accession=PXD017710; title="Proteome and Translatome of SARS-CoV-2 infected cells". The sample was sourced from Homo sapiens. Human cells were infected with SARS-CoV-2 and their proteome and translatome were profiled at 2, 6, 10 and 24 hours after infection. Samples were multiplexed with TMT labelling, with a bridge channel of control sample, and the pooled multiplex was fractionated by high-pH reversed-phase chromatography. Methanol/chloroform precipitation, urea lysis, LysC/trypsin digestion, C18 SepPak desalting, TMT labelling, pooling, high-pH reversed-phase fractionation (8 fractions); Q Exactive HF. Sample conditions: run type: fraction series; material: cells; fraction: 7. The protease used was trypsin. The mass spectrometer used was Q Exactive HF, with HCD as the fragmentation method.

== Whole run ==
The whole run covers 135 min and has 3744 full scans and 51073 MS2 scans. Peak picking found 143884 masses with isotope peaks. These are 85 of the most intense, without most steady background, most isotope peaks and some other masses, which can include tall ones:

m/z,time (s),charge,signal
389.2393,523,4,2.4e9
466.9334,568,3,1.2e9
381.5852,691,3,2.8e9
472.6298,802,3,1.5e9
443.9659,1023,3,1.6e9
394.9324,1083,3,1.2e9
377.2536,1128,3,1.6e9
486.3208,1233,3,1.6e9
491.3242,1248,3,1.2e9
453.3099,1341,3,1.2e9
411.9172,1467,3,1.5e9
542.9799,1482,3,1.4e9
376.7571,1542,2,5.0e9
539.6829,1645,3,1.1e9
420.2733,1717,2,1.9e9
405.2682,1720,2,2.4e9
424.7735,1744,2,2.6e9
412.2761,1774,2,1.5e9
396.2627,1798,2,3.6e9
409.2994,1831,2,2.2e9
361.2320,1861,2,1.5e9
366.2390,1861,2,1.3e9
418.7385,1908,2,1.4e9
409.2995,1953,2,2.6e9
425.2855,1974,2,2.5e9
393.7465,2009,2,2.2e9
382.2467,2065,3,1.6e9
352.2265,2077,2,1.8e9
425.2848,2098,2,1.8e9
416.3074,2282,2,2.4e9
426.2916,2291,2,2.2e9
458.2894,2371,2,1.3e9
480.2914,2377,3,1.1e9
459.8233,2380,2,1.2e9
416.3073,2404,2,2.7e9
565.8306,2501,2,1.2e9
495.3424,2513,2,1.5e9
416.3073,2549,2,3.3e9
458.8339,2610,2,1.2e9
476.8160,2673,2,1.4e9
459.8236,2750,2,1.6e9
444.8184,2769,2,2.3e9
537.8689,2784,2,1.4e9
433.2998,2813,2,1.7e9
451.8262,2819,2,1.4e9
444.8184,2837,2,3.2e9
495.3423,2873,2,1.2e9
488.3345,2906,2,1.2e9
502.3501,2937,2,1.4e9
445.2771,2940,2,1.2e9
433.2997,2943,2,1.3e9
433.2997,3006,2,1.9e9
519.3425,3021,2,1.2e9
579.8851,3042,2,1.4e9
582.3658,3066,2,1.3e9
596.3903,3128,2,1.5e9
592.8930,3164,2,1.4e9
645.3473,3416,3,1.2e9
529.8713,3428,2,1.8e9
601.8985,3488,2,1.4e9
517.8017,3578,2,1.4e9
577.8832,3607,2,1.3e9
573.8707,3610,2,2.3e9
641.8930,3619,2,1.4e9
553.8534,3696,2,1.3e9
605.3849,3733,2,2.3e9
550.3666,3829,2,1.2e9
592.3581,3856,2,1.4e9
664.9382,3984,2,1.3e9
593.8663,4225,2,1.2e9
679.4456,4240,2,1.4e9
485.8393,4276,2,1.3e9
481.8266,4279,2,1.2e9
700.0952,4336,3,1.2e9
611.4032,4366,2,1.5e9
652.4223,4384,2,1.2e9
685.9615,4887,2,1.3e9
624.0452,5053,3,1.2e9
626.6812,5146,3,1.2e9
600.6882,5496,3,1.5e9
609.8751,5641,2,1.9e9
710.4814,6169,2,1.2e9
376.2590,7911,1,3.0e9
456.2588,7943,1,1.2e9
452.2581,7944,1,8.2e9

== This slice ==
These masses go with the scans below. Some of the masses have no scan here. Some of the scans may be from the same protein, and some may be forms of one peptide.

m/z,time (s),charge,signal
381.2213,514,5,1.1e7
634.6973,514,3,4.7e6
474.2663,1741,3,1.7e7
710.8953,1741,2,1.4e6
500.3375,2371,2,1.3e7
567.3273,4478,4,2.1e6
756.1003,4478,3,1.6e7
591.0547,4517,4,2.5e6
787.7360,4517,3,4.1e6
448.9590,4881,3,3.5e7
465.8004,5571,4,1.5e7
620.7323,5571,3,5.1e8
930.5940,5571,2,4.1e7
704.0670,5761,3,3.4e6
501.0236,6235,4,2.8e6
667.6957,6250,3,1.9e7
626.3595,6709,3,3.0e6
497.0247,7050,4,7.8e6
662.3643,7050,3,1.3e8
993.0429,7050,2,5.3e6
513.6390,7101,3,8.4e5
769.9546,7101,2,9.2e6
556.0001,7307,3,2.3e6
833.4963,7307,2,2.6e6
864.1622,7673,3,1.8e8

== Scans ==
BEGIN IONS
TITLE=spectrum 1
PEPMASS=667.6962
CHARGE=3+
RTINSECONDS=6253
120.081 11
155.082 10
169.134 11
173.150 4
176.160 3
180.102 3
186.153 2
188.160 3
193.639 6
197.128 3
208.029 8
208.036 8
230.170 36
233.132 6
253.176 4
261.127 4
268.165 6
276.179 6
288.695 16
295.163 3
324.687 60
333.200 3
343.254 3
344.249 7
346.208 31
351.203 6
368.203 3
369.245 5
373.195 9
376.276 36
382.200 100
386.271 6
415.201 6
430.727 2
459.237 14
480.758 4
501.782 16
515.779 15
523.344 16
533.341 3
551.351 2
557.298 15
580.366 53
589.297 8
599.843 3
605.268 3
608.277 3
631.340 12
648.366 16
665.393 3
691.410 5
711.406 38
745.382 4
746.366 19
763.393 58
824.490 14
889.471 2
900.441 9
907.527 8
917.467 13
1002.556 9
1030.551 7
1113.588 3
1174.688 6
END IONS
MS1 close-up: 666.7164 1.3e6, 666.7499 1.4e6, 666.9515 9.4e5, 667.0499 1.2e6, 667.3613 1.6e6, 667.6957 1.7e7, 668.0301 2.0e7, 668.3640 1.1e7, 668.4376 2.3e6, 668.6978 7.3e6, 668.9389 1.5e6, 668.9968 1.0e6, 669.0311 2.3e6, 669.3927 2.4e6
Peptide: [TMT6plex]-RFDDPGLM[Oxidation]LMGFK[TMT6plex]
Est. probability: 0.99
Alternative assignments: none found
Peak annotations:
382.200: b4^2+
324.687: b3^2+
763.393: b4
580.366: y3
711.406: y4
230.170: intact tag
376.276: y1
746.366: b4-NH3
648.366: b3
523.344: y2
515.779: b7^2+
459.237: b6^2+
824.490: y5
917.467: b6
631.340: b3-NH3
120.081: imm. F
155.082: internal-PG
1002.556: a7
373.195: b4-H2O^2+
900.441: b6-NH3
589.297: b8^2+
907.527: y6-CH4SO
1030.551: b7
415.201: internal-PGLM[Oxidation]
1174.688: y9-CH4SO
233.132: internal-LM[Oxidation]-CO
386.271: b1
268.165: internal-PGL
193.639: b1^2+
745.382: b4-H2O
261.127: internal-LM[Oxidation]
1113.588: b8-CH4SO
533.341: b2
430.727: b5^2+
889.471: a6

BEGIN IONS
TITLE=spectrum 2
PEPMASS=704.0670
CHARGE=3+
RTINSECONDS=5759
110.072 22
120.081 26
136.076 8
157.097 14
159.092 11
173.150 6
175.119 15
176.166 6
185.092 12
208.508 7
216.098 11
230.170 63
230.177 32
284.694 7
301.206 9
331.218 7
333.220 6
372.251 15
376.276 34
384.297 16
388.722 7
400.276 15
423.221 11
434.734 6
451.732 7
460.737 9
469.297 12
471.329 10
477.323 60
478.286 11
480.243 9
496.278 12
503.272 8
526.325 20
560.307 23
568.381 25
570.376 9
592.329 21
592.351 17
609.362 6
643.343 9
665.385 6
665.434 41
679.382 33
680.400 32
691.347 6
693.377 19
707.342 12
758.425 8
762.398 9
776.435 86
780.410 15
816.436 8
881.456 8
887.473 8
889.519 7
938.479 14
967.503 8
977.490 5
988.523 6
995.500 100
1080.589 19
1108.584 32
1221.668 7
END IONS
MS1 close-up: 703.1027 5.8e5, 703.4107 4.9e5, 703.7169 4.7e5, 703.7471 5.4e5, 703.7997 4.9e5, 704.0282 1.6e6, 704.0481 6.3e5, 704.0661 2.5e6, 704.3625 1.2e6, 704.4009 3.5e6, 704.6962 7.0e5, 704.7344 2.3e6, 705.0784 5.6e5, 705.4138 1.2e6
Peptide: [TMT6plex]-TFNTSTGGLLLPSDTK[TMT6plex]
Est. probability: 0.99
Alternative assignments: none found
Peak annotations:
995.500: b8
776.435: y5
230.170: intact tag
477.323: y2
376.276: y1
679.382: y4
1108.584: b9
120.081: imm. F
592.329: b3
1080.589: a9
693.377: b4
592.351: y3
780.410: b5
157.097: internal-PS-CO
938.479: b7
185.092: internal-PS
478.286: b2
216.098: internal-NT
762.398: b5-H2O
967.503: a8
881.456: b6
758.425: y5-H2O
388.722: y5^2+
331.218: b1
889.519: y6
1221.668: b10
665.385: a4
977.490: b8-H2O

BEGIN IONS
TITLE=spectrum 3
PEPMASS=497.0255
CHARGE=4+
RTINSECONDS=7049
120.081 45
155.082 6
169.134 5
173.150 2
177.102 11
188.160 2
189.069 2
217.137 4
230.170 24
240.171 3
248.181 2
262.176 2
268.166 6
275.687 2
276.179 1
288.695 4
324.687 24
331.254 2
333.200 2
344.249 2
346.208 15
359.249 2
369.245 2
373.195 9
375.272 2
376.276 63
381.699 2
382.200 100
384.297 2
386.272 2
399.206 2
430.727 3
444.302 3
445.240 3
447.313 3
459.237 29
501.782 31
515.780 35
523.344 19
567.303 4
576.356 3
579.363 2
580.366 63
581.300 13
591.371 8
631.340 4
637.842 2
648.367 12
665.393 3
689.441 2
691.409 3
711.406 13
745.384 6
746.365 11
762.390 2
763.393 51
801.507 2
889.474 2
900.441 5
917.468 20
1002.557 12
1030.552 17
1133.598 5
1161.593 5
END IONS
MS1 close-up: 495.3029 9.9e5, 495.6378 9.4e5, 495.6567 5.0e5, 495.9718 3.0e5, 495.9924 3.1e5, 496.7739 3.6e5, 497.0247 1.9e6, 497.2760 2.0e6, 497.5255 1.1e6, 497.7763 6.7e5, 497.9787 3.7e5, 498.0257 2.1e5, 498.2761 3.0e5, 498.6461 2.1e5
Against scan 1, the neutral mass is about 15.99 Da lighter. The peaks in common include that scan's b6, b6^2+, b7, b7^2+, y1, y2, y3 and y4. Moved by the same mass, divided by the ion's charge: that scan's b8^2+ to 581.300.
Peptide: [TMT6plex]-RFDDPGLMLMGFK[TMT6plex]
Est. probability: 0.99
Alternative assignments: none found
Peak annotations:
382.200: b4^2+
376.276: y1
580.366: y3
763.393: b4
120.081: imm. F
515.780: b7^2+
459.237: b6^2+
324.687: b3^2+
230.170: intact tag
917.468: b6
523.344: y2
1030.552: b7
581.300: b8^2+
711.406: y4
648.367: b3
1002.557: a7
746.365: b4-NH3
373.195: b4-H2O^2+
268.166: internal-PGL
745.384: b4-H2O
155.082: internal-PG
1161.593: b8
900.441: b6-NH3
1133.598: a8
631.340: b3-NH3
430.727: b5^2+
386.272: b1
889.474: a6
189.069: internal-MG
399.206: internal-PGLM
359.249: y1-NH3
262.176: y2^2+
637.842: b9^2+

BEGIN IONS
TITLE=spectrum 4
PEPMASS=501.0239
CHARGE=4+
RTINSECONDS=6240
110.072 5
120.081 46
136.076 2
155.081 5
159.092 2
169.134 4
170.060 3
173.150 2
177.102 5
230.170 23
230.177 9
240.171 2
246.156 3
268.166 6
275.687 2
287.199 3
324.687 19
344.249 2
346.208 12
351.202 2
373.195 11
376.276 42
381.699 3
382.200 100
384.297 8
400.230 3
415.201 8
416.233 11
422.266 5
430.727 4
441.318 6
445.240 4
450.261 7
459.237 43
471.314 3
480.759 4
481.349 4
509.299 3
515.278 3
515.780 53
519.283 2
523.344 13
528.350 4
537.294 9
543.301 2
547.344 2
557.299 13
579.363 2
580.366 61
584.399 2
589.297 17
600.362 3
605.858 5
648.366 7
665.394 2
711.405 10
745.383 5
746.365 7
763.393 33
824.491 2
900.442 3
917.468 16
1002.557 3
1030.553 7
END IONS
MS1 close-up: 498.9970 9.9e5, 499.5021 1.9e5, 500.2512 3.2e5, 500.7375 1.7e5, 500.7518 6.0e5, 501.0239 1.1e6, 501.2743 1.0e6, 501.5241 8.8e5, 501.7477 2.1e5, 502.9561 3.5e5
The same neutral mass as scan 1, in a different charge state and at about the same time. Shared peaks include that scan's b7, b7^2+, b8^2+, y1, y2, y3, y4 and y5.
Peptide: [TMT6plex]-RFDDPGLM[Oxidation]LMGFK[TMT6plex]
Est. probability: 0.99
Alternative assignments: none found
Peak annotations:
382.200: b4^2+
580.366: y3
515.780: b7^2+
120.081: imm. F
459.237: b6^2+
376.276: y1
763.393: b4
230.170: intact tag
324.687: b3^2+
589.297: b8^2+
917.468: b6
523.344: y2
373.195: b4-H2O^2+
711.405: y4
415.201: internal-PGLM[Oxidation]
648.366: b3
746.365: b4-NH3
1030.553: b7
268.166: internal-PGL
155.081: internal-PG
745.383: b4-H2O
430.727: b5^2+
1002.557: a7
900.442: b6-NH3
824.491: y5

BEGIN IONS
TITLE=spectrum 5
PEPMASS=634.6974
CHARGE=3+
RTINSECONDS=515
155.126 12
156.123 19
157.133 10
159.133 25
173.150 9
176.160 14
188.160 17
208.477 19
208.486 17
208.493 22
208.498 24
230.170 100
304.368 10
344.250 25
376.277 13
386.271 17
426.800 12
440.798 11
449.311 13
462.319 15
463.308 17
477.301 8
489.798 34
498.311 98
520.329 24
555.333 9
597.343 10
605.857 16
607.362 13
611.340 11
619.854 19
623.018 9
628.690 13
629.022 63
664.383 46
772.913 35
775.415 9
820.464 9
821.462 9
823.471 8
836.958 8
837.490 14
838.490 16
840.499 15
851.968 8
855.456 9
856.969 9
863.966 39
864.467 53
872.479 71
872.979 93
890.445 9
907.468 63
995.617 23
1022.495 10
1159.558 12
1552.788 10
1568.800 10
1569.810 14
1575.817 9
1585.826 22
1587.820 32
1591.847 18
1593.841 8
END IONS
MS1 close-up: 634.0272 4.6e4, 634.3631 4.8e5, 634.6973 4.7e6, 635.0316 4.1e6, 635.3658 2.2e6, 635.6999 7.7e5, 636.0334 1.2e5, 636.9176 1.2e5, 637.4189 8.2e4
Peptide: [TMT6plex]-RK[TMT6plex]HDNEGSGSK[TMT6plex]
Est. probability: 0.99
Alternative assignments: none found
Peak annotations:
230.170: intact tag
498.311: b4^2+
907.468: y7
629.022: prec-NH3^3+
664.383: y5
489.798: b4-NH3^2+
520.329: y3
995.617: b4
619.854: b6^2+
463.308: y2
386.271: b1
376.277: y1
628.690: prec-H2O^3+
607.362: y4
1159.558: y9
611.340: b6-NH3^2+
440.798: b3^2+
1022.495: y8
890.445: y7-NH3
775.415: y6-H2O
555.333: b5^2+

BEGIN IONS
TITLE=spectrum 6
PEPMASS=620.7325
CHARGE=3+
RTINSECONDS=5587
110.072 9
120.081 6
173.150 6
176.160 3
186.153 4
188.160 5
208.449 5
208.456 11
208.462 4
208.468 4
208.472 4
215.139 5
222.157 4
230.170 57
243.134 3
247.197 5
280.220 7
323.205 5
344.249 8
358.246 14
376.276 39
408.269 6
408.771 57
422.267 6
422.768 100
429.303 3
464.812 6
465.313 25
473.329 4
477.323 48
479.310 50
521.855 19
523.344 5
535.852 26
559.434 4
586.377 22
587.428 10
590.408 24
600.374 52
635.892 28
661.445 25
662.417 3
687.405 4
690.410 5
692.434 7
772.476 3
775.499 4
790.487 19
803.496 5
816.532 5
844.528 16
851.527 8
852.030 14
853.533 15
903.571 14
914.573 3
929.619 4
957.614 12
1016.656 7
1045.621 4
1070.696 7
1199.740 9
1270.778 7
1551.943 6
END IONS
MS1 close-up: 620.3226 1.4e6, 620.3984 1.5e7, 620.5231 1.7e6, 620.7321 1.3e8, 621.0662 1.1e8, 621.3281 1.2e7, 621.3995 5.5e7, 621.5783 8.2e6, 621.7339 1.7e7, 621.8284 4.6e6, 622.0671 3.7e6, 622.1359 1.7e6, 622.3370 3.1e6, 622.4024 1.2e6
Peptide: [TMT6plex]-K[TMT6plex]QELLEALTK[TMT6plex]
Est. probability: 0.99
Alternative assignments: none found
Peak annotations:
422.768: b3^2+
230.170: intact tag
600.374: b6^2+
479.310: b4^2+
477.323: y2
376.276: y1
635.892: b7^2+
535.852: b5^2+
661.445: y4
590.408: y3
790.487: y5
844.528: b3
903.571: y6
358.246: b2^2+
957.614: b4
587.428: b1
1199.740: b6
1016.656: y7
692.434: b8^2+
1270.778: b7
1070.696: b5
816.532: a3
215.139: internal-LT
559.434: a1
929.619: a4
772.476: y5-H2O
243.134: internal-EL

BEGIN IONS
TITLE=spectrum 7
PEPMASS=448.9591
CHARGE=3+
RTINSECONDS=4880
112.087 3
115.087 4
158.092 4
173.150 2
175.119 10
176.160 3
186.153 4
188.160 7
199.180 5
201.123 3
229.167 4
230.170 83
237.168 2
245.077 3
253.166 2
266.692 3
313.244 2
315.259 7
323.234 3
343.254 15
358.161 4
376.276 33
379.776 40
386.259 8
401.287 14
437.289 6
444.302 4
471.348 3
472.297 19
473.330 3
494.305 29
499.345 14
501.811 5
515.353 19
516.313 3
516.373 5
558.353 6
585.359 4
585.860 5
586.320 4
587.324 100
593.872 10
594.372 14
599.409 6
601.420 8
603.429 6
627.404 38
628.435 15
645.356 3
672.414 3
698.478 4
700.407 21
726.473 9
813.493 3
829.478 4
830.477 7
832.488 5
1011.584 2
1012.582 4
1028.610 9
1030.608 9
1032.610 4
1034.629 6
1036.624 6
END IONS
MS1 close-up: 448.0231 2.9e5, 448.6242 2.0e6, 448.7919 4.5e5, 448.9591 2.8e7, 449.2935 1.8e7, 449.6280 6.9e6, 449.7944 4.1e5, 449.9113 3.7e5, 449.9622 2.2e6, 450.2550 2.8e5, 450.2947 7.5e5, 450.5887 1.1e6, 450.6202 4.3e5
Peptide: [TMT6plex]-LEDLLRK[TMT6plex]
Est. probability: 0.50
Alternative assignments: [TMT6plex]-LEDIIRK[TMT6plex] (confidence 0.30); [TMT6plex]-IEDLLRK[TMT6plex] (confidence 0.20)
Peak annotations for the leading candidate:
587.324: b3
230.170: intact tag
379.776: y4^2+
376.276: y1
700.407: b4
472.297: b2
515.353: y2-NH3
628.435: y3-NH3
343.254: b1
315.259: a1
437.289: y5^2+
501.811: y6^2+
444.302: a2
358.161: internal-EDL
813.493: b5
112.087: imm. R-NH3
245.077: internal-ED
672.414: a4
323.234: y3^2+
266.692: y2^2+

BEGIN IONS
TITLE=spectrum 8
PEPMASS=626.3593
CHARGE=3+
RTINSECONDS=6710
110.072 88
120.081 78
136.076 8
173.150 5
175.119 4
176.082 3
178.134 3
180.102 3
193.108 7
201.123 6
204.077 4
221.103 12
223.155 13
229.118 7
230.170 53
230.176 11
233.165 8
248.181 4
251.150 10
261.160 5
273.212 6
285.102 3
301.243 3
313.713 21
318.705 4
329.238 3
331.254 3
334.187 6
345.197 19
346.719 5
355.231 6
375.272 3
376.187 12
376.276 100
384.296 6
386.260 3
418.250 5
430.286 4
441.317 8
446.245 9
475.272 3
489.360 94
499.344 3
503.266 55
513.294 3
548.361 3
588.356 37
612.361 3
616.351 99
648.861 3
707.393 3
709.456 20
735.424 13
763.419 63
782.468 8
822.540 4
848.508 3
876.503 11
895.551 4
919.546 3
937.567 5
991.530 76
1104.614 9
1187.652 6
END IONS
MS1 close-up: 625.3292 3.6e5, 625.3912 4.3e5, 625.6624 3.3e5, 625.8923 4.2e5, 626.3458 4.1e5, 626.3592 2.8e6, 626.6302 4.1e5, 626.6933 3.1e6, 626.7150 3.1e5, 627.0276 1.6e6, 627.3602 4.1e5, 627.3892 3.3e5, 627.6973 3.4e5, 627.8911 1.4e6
Peptide: [TMT6plex]-DTGIFLDLM[Oxidation]HLK[TMT6plex]
Est. probability: 0.99
Alternative assignments: none found
Peak annotations:
376.276: y1
616.351: b4
489.360: y2
110.072: imm. H
120.081: imm. F
991.530: b7
763.419: b5
503.266: b3
230.170: intact tag
588.356: a4
313.713: y3^2+
709.456: y4-CH4SO
345.197: b1
223.155: internal-HL-CO
735.424: a5
376.187: internal-FLD
876.503: b6
251.150: internal-HL
446.245: b2
1104.614: b8
233.165: internal-IF-CO
229.118: internal-LD
201.123: internal-LD-CO
1187.652: b9-CH4SO
937.567: y6-CH4SO
261.160: internal-IF
418.250: a2
822.540: y5-CH4SO
475.272: a3
848.508: a6
285.102: internal-M[Oxidation]H

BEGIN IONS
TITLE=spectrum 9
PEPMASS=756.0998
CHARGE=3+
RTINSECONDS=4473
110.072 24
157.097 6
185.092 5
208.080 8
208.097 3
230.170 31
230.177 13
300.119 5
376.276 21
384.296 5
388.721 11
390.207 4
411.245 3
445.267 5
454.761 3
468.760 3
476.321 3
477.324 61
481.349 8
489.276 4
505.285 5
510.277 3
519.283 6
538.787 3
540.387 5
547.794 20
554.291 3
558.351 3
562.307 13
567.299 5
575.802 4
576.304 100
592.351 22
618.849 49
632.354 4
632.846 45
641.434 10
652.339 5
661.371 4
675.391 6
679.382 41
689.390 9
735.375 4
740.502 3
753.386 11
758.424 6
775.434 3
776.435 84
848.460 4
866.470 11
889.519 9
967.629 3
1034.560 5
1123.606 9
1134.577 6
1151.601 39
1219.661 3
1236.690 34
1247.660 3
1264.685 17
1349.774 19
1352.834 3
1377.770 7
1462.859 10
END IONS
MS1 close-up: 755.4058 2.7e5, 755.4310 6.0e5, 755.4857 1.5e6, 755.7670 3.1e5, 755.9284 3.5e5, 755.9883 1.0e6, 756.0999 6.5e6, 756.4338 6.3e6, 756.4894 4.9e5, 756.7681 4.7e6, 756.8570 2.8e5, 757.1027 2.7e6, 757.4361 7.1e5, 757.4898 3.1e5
Against scan 2, this peptide measures about 156.10 Da heavier. The peaks in common include that scan's y1, y2, y3, y4, y5, y5^2+ and y6. Shifted by that mass: scan 2's b8 to 1151.601 (b9 here), b9 to 1264.685 (b10 here), b10 to 1377.770 (b11 here).
Peptide: [TMT6plex]-RTFNTSTGGLLLPSDTK[TMT6plex]
Est. probability: 0.99
Alternative assignments: none found
Peak annotations:
576.304: b9^2+
776.435: y5
477.324: y2
632.846: b10^2+
679.382: y4
1151.601: b9
1236.690: a10
230.170: intact tag
592.351: y3
376.276: y1
547.794: b8^2+
1349.774: a11
1264.685: b10
388.721: y5^2+
689.390: b11^2+
889.519: y6
1123.606: a9
1377.770: b11
758.424: y5-H2O
157.097: internal-PS-CO
1134.577: b9-NH3
519.283: b7^2+
445.267: y6^2+
567.299: b9-H2O^2+
185.092: internal-PS
300.119: internal-PSD
661.371: y4-H2O
1247.660: b10-NH3
468.760: b6^2+
558.351: y8^2+
510.277: b7-H2O^2+
538.787: b8-H2O^2+

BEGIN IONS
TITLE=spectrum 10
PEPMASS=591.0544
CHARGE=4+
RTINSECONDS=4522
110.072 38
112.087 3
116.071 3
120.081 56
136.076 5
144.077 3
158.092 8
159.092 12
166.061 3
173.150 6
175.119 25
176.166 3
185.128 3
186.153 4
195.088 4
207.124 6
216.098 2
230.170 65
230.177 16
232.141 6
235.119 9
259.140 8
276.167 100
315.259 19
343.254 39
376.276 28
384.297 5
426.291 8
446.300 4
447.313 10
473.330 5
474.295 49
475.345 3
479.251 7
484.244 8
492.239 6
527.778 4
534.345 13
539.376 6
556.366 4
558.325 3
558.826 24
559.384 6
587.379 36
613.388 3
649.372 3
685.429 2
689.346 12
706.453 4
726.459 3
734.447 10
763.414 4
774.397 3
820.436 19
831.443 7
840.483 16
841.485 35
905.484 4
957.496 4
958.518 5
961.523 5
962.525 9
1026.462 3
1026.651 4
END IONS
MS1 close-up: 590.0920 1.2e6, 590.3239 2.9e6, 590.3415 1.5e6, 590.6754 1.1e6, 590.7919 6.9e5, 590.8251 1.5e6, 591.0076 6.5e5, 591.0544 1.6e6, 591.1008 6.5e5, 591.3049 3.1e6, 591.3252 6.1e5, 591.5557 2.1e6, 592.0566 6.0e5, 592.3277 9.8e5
Peptide: [TMT6plex]-IMLFTNEDNPHGNDSAK[TMT6plex]
Est. probability: 0.99
Alternative assignments: none found
Peak annotations:
230.170: intact tag
120.081: imm. F
474.295: b2
343.254: b1
110.072: imm. H
587.379: b3
376.276: y1
820.436: y6
315.259: a1
534.345: y3
447.313: y2
734.447: b4
235.119: internal-PH
479.251: y7^2+
559.384: a3
207.124: internal-PH-CO
957.496: y7
527.778: y8^2+
763.414: y5
195.088: internal-HG
706.453: a4
446.300: a2
649.372: y4
216.098: internal-TN

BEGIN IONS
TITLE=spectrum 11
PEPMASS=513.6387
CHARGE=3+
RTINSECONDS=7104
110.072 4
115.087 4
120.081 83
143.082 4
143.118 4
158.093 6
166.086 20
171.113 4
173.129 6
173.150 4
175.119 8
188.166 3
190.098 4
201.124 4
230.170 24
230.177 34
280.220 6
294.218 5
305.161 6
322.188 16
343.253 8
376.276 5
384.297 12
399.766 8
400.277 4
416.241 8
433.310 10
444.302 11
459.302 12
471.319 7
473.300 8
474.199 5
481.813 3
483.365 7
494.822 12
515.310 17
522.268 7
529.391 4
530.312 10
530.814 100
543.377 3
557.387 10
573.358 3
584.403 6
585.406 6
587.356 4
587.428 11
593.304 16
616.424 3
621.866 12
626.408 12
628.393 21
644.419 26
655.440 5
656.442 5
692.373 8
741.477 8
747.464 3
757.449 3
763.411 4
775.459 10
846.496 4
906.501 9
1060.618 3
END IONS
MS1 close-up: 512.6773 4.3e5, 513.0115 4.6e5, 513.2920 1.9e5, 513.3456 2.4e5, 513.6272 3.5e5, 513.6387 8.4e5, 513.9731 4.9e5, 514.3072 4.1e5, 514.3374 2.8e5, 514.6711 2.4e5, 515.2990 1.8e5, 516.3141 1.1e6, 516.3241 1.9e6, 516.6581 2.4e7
Peptide: [TMT6plex]-K[TMT6plex]PGGFDISLF
Est. probability: 0.98
Alternative assignments: none found
Peak annotations:
530.814: b6^2+
120.081: imm. F
230.170: intact tag
166.086: y1
621.866: b8-H2O^2+
587.428: b1
473.300: b5^2+
399.766: b4^2+
474.199: internal-PGGFD
294.218: b1^2+
587.356: b7^2+
1060.618: b6

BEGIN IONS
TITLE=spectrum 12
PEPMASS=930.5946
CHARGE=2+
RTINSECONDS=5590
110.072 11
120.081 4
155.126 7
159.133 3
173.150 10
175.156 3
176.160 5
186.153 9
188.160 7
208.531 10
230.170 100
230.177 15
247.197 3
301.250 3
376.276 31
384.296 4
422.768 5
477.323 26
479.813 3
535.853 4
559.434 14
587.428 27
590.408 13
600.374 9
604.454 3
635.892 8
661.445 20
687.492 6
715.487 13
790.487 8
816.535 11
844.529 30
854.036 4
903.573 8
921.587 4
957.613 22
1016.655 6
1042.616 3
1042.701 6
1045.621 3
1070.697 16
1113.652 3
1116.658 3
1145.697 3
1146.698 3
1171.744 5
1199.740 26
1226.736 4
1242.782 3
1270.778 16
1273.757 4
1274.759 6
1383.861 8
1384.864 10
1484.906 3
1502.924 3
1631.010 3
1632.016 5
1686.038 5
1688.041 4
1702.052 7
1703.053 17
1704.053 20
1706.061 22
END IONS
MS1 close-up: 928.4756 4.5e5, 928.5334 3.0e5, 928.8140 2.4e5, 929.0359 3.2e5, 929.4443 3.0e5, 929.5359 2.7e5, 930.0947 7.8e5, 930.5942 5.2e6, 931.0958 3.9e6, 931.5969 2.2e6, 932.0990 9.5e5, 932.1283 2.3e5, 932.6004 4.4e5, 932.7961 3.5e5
The same neutral mass as scan 6, at another charge and at about the same time. Shared peaks include scan 6's b7^2+, y1, y2, y3, y4, y5, y6 and y7.
Peptide: [TMT6plex]-K[TMT6plex]QELLEALTK[TMT6plex]
Est. probability: 0.99
Alternative assignments: none found
Peak annotations:
230.170: intact tag
376.276: y1
844.529: b3
587.428: b1
477.323: y2
1199.740: b6
957.613: b4
661.445: y4
1270.778: b7
1070.697: b5
559.434: a1
715.487: b2
590.408: y3
816.535: a3
1384.864: b8 isotope
600.374: b6^2+
635.892: b7^2+
1383.861: b8
790.487: y5
903.573: y6
1042.701: a5
1274.759: y9 isotope
687.492: a2
1016.655: y7
1171.744: a6
1273.757: y9
535.853: b5^2+
921.587: prec-H2O^2+
1484.906: b9
1146.698: y8 isotope
1145.697: y8
1242.782: a7

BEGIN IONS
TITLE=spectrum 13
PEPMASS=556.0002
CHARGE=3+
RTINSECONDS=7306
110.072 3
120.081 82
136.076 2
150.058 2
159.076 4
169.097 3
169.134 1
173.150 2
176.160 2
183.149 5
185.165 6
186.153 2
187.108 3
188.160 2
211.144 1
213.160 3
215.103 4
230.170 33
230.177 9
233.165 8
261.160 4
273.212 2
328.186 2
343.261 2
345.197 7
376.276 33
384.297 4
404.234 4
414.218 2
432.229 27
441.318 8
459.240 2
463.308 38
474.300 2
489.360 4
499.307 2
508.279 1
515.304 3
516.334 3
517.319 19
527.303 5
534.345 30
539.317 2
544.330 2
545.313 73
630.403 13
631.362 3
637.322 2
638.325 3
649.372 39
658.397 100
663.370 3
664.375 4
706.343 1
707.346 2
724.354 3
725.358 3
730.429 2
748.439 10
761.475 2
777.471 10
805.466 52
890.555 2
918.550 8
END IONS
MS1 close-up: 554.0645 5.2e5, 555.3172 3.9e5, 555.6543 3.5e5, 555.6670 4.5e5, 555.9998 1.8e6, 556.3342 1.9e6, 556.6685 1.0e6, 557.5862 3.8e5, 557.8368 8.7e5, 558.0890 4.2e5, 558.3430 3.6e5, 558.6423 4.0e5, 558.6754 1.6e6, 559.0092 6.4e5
Peptide: [TMT6plex]-DSLIFLVDASK[TMT6plex]
Est. probability: 0.99
Alternative assignments: none found
Peak annotations:
658.397: b4
120.081: imm. F
545.313: b3
805.466: b5
649.372: y4
463.308: y2
376.276: y1
230.170: intact tag
534.345: y3
432.229: b2
517.319: a3
630.403: a4
777.471: a5
748.439: y5
918.550: b6
233.165: internal-IF-CO
345.197: b1
185.165: internal-LV-CO
527.303: b3-H2O
215.103: internal-VD
404.234: a2
159.076: internal-AS
261.160: internal-IF
631.362: y4-H2O
516.334: y3-H2O
187.108: internal-VD-CO
213.160: internal-LV
890.555: a6
414.218: b2-H2O
328.186: internal-LVD
730.429: y5-H2O

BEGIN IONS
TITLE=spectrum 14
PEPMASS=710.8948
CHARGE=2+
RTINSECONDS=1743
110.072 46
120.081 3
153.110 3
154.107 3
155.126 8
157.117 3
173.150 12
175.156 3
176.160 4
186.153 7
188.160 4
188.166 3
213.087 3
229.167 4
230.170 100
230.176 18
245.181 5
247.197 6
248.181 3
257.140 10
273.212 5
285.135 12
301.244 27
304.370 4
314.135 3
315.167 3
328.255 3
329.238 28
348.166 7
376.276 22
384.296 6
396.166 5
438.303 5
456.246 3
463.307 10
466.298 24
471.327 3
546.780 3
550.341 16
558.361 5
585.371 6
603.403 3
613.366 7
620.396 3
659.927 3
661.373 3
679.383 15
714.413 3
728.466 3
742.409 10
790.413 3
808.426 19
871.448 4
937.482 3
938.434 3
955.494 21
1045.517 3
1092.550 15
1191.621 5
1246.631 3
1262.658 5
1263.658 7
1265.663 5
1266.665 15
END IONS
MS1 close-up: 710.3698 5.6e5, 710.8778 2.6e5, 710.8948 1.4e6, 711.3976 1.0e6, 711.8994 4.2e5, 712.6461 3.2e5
Peptide: [TMT6plex]-VHFEESSK[TMT6plex]
Est. probability: 0.99
Alternative assignments: none found
Peak annotations:
230.170: intact tag
110.072: imm. H
329.238: b1
301.244: a1
466.298: b2
376.276: y1
955.494: y6
808.426: y5
550.341: y3
1092.550: y7
679.383: y4
285.135: internal-HF
742.409: b4
463.307: y2
257.140: internal-HF-CO
613.366: b3
585.371: a3
438.303: a2
871.448: b5
546.780: y7^2+
120.081: imm. F
790.413: y5-H2O
661.373: y4-H2O
937.482: y6-H2O
1045.517: b7
714.413: a4

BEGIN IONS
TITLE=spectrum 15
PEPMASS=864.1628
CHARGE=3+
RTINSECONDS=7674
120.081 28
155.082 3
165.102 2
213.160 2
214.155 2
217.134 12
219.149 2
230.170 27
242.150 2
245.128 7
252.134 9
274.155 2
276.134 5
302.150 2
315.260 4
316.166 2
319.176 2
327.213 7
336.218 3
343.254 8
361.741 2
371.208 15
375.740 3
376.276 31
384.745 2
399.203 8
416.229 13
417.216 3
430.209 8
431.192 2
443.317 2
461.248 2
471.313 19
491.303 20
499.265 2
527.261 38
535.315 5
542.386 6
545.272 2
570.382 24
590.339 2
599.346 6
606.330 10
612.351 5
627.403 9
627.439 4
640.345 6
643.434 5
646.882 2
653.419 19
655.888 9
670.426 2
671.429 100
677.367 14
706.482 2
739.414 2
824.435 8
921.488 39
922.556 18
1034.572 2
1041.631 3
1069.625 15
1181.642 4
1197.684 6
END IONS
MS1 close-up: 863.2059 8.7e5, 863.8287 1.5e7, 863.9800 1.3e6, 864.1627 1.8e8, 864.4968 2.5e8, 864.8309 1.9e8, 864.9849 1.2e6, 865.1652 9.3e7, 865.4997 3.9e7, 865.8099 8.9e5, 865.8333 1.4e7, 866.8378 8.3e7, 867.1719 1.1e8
Peptide: [TMT6plex]-IQVTPPGFQLVFLPFADDK[TMT6plex]
Est. probability: 0.99
Alternative assignments: none found
Peak annotations:
671.429: b4
921.488: y6
527.261: internal-PPGFQ
376.276: y1
120.081: imm. F
230.170: intact tag
570.382: b3
491.303: y2
471.313: b2
653.419: b4-H2O
922.556: b7
1069.625: b8
677.367: y4
217.134: internal-PF-CO
606.330: y3
252.134: internal-PPG
824.435: y5
430.209: internal-PGFQ
343.254: b1
399.203: internal-PPGF
245.128: internal-PF
1197.684: b9
640.345: internal-PPGFQL
542.386: a3
276.134: internal-FQ
643.434: a4
315.260: a1
1181.642: y8
1041.631: a8
155.082: internal-PG
1034.572: y7
214.155: internal-QL-CO
242.150: internal-QL
461.248: y6^2+
213.160: internal-LV
302.150: internal-PGF
431.192: internal-PFAD
443.317: a2
316.166: internal-PFA

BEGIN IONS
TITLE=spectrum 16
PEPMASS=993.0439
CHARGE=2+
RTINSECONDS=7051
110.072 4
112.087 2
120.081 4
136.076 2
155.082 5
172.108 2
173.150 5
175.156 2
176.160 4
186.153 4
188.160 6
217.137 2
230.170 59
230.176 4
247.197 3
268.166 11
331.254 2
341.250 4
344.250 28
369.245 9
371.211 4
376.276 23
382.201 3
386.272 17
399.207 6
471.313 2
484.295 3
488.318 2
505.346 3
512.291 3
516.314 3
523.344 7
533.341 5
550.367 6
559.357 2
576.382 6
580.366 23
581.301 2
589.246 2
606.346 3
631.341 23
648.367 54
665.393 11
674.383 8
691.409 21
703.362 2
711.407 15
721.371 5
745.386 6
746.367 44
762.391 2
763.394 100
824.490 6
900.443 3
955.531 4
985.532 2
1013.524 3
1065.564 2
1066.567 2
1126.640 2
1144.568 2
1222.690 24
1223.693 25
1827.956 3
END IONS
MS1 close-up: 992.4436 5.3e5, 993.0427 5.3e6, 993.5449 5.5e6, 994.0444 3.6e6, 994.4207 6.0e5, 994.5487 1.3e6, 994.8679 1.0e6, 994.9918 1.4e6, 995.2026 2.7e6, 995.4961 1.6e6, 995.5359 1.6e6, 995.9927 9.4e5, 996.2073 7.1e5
The same neutral mass as scan 3, at another charge and at about the same time. The peaks in common include scan 3's b1, b3, b4, b8^2+, y1, y2, y3 and y4.
Peptide: [TMT6plex]-RFDDPGLMLMGFK[TMT6plex]
Est. probability: 0.99
Alternative assignments: none found
Peak annotations:
763.394: b4
230.170: intact tag
648.367: b3
746.367: b4-NH3
1223.693: y9 isotope
1222.690: y9
376.276: y1
580.366: y3
631.341: b3-NH3
386.272: b1
711.407: y4
268.166: internal-PGL
523.344: y2
824.490: y5
745.386: b4-H2O
399.207: internal-PGLM
155.082: internal-PG
533.341: b2
955.531: y6
120.081: imm. F
900.443: b6-NH3
512.291: internal-PGLML
516.314: b2-NH3
505.346: a2
1013.524: b7-NH3
703.362: b10^2+
1144.568: b8-NH3
581.301: b8^2+
112.087: imm. R-NH3

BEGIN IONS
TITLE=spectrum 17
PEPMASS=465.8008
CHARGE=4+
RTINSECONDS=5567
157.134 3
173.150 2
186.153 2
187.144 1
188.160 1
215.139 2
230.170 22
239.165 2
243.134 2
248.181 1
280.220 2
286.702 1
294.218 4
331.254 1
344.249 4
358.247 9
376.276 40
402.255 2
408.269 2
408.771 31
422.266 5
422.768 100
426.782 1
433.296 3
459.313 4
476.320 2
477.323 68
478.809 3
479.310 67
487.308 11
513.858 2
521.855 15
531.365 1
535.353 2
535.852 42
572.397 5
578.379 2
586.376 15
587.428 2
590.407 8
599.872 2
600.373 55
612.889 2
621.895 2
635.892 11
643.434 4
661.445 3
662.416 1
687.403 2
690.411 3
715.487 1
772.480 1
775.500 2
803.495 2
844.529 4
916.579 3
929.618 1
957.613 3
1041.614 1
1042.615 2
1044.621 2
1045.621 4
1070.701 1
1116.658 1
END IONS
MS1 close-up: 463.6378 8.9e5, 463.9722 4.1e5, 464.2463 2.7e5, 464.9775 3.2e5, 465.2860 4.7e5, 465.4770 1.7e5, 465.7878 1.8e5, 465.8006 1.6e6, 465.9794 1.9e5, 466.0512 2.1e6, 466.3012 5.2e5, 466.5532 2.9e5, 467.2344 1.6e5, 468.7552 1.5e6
The same neutral mass as scan 12, at another charge and at about the same time. Recurring here: scan 12's b5, b5^2+, b6^2+, b7^2+, y1, y2, y3 and y4.
Peptide: [TMT6plex]-K[TMT6plex]QELLEALTK[TMT6plex]
Est. probability: 0.99
Alternative assignments: none found
Peak annotations:
422.768: b3^2+
477.323: y2
479.310: b4^2+
600.373: b6^2+
535.852: b5^2+
376.276: y1
230.170: intact tag
635.892: b7^2+
358.247: b2^2+
590.407: y3
572.397: y3-H2O
294.218: b1^2+
844.529: b3
643.434: y4-H2O
459.313: y2-H2O
957.613: b4
661.445: y4
587.428: b1
215.139: internal-LT
243.134: internal-EL
239.165: y2^2+
1070.701: b5
772.480: y5-H2O
286.702: y3-H2O^2+
929.618: a4
187.144: internal-LT-CO
715.487: b2

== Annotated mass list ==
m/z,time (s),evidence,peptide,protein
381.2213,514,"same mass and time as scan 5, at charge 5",[TMT6plex]-RK[TMT6plex]HDNEGSGSK[TMT6plex],XRCC6
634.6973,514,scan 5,[TMT6plex]-RK[TMT6plex]HDNEGSGSK[TMT6plex],XRCC6
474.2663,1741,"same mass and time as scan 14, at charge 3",[TMT6plex]-VHFEESSK[TMT6plex],XRCC6
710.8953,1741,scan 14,[TMT6plex]-VHFEESSK[TMT6plex],XRCC6
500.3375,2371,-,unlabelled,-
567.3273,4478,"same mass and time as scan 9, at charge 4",[TMT6plex]-RTFNTSTGGLLLPSDTK[TMT6plex],XRCC6
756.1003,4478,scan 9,[TMT6plex]-RTFNTSTGGLLLPSDTK[TMT6plex],XRCC6
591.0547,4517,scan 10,[TMT6plex]-IMLFTNEDNPHGNDSAK[TMT6plex],XRCC6
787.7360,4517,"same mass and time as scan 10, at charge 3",[TMT6plex]-IMLFTNEDNPHGNDSAK[TMT6plex],XRCC6
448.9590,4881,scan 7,[TMT6plex]-LEDLLRK[TMT6plex] (I or L uncertain),XRCC6 (or a close relative)
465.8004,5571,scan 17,[TMT6plex]-K[TMT6plex]QELLEALTK[TMT6plex],XRCC6
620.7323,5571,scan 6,[TMT6plex]-K[TMT6plex]QELLEALTK[TMT6plex],XRCC6
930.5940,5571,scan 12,[TMT6plex]-K[TMT6plex]QELLEALTK[TMT6plex],XRCC6
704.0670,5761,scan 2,[TMT6plex]-TFNTSTGGLLLPSDTK[TMT6plex],XRCC6
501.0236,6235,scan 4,[TMT6plex]-RFDDPGLM[Oxidation]LMGFK[TMT6plex],XRCC6
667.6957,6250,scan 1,[TMT6plex]-RFDDPGLM[Oxidation]LMGFK[TMT6plex],XRCC6
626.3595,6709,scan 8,[TMT6plex]-DTGIFLDLM[Oxidation]HLK[TMT6plex],XRCC6
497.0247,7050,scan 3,[TMT6plex]-RFDDPGLMLMGFK[TMT6plex],XRCC6
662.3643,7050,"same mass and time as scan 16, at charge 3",[TMT6plex]-RFDDPGLMLMGFK[TMT6plex],XRCC6
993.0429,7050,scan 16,[TMT6plex]-RFDDPGLMLMGFK[TMT6plex],XRCC6
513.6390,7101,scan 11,[TMT6plex]-K[TMT6plex]PGGFDISLF,XRCC6
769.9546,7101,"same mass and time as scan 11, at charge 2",[TMT6plex]-K[TMT6plex]PGGFDISLF,XRCC6
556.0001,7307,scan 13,[TMT6plex]-DSLIFLVDASK[TMT6plex],XRCC6
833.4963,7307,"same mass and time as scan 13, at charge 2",[TMT6plex]-DSLIFLVDASK[TMT6plex],XRCC6
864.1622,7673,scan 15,[TMT6plex]-IQVTPPGFQLVFLPFADDK[TMT6plex],XRCC6

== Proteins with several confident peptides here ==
- Scans 1, 2, 3, 4, 5, 6, 7, 8, 9, 10, 11, 12, 13, 14, 15, 16 and 17: 12 peptides of X-ray repair cross-complementing protein 6 (XRCC6, P12956). These scans cover residues 36-46, 166-182, 195-216, 231-245, 301-317, 339-351, 425-443, 543-553 and 596-605 of its 609 residues. 1 of the peptides could also come from a close relative.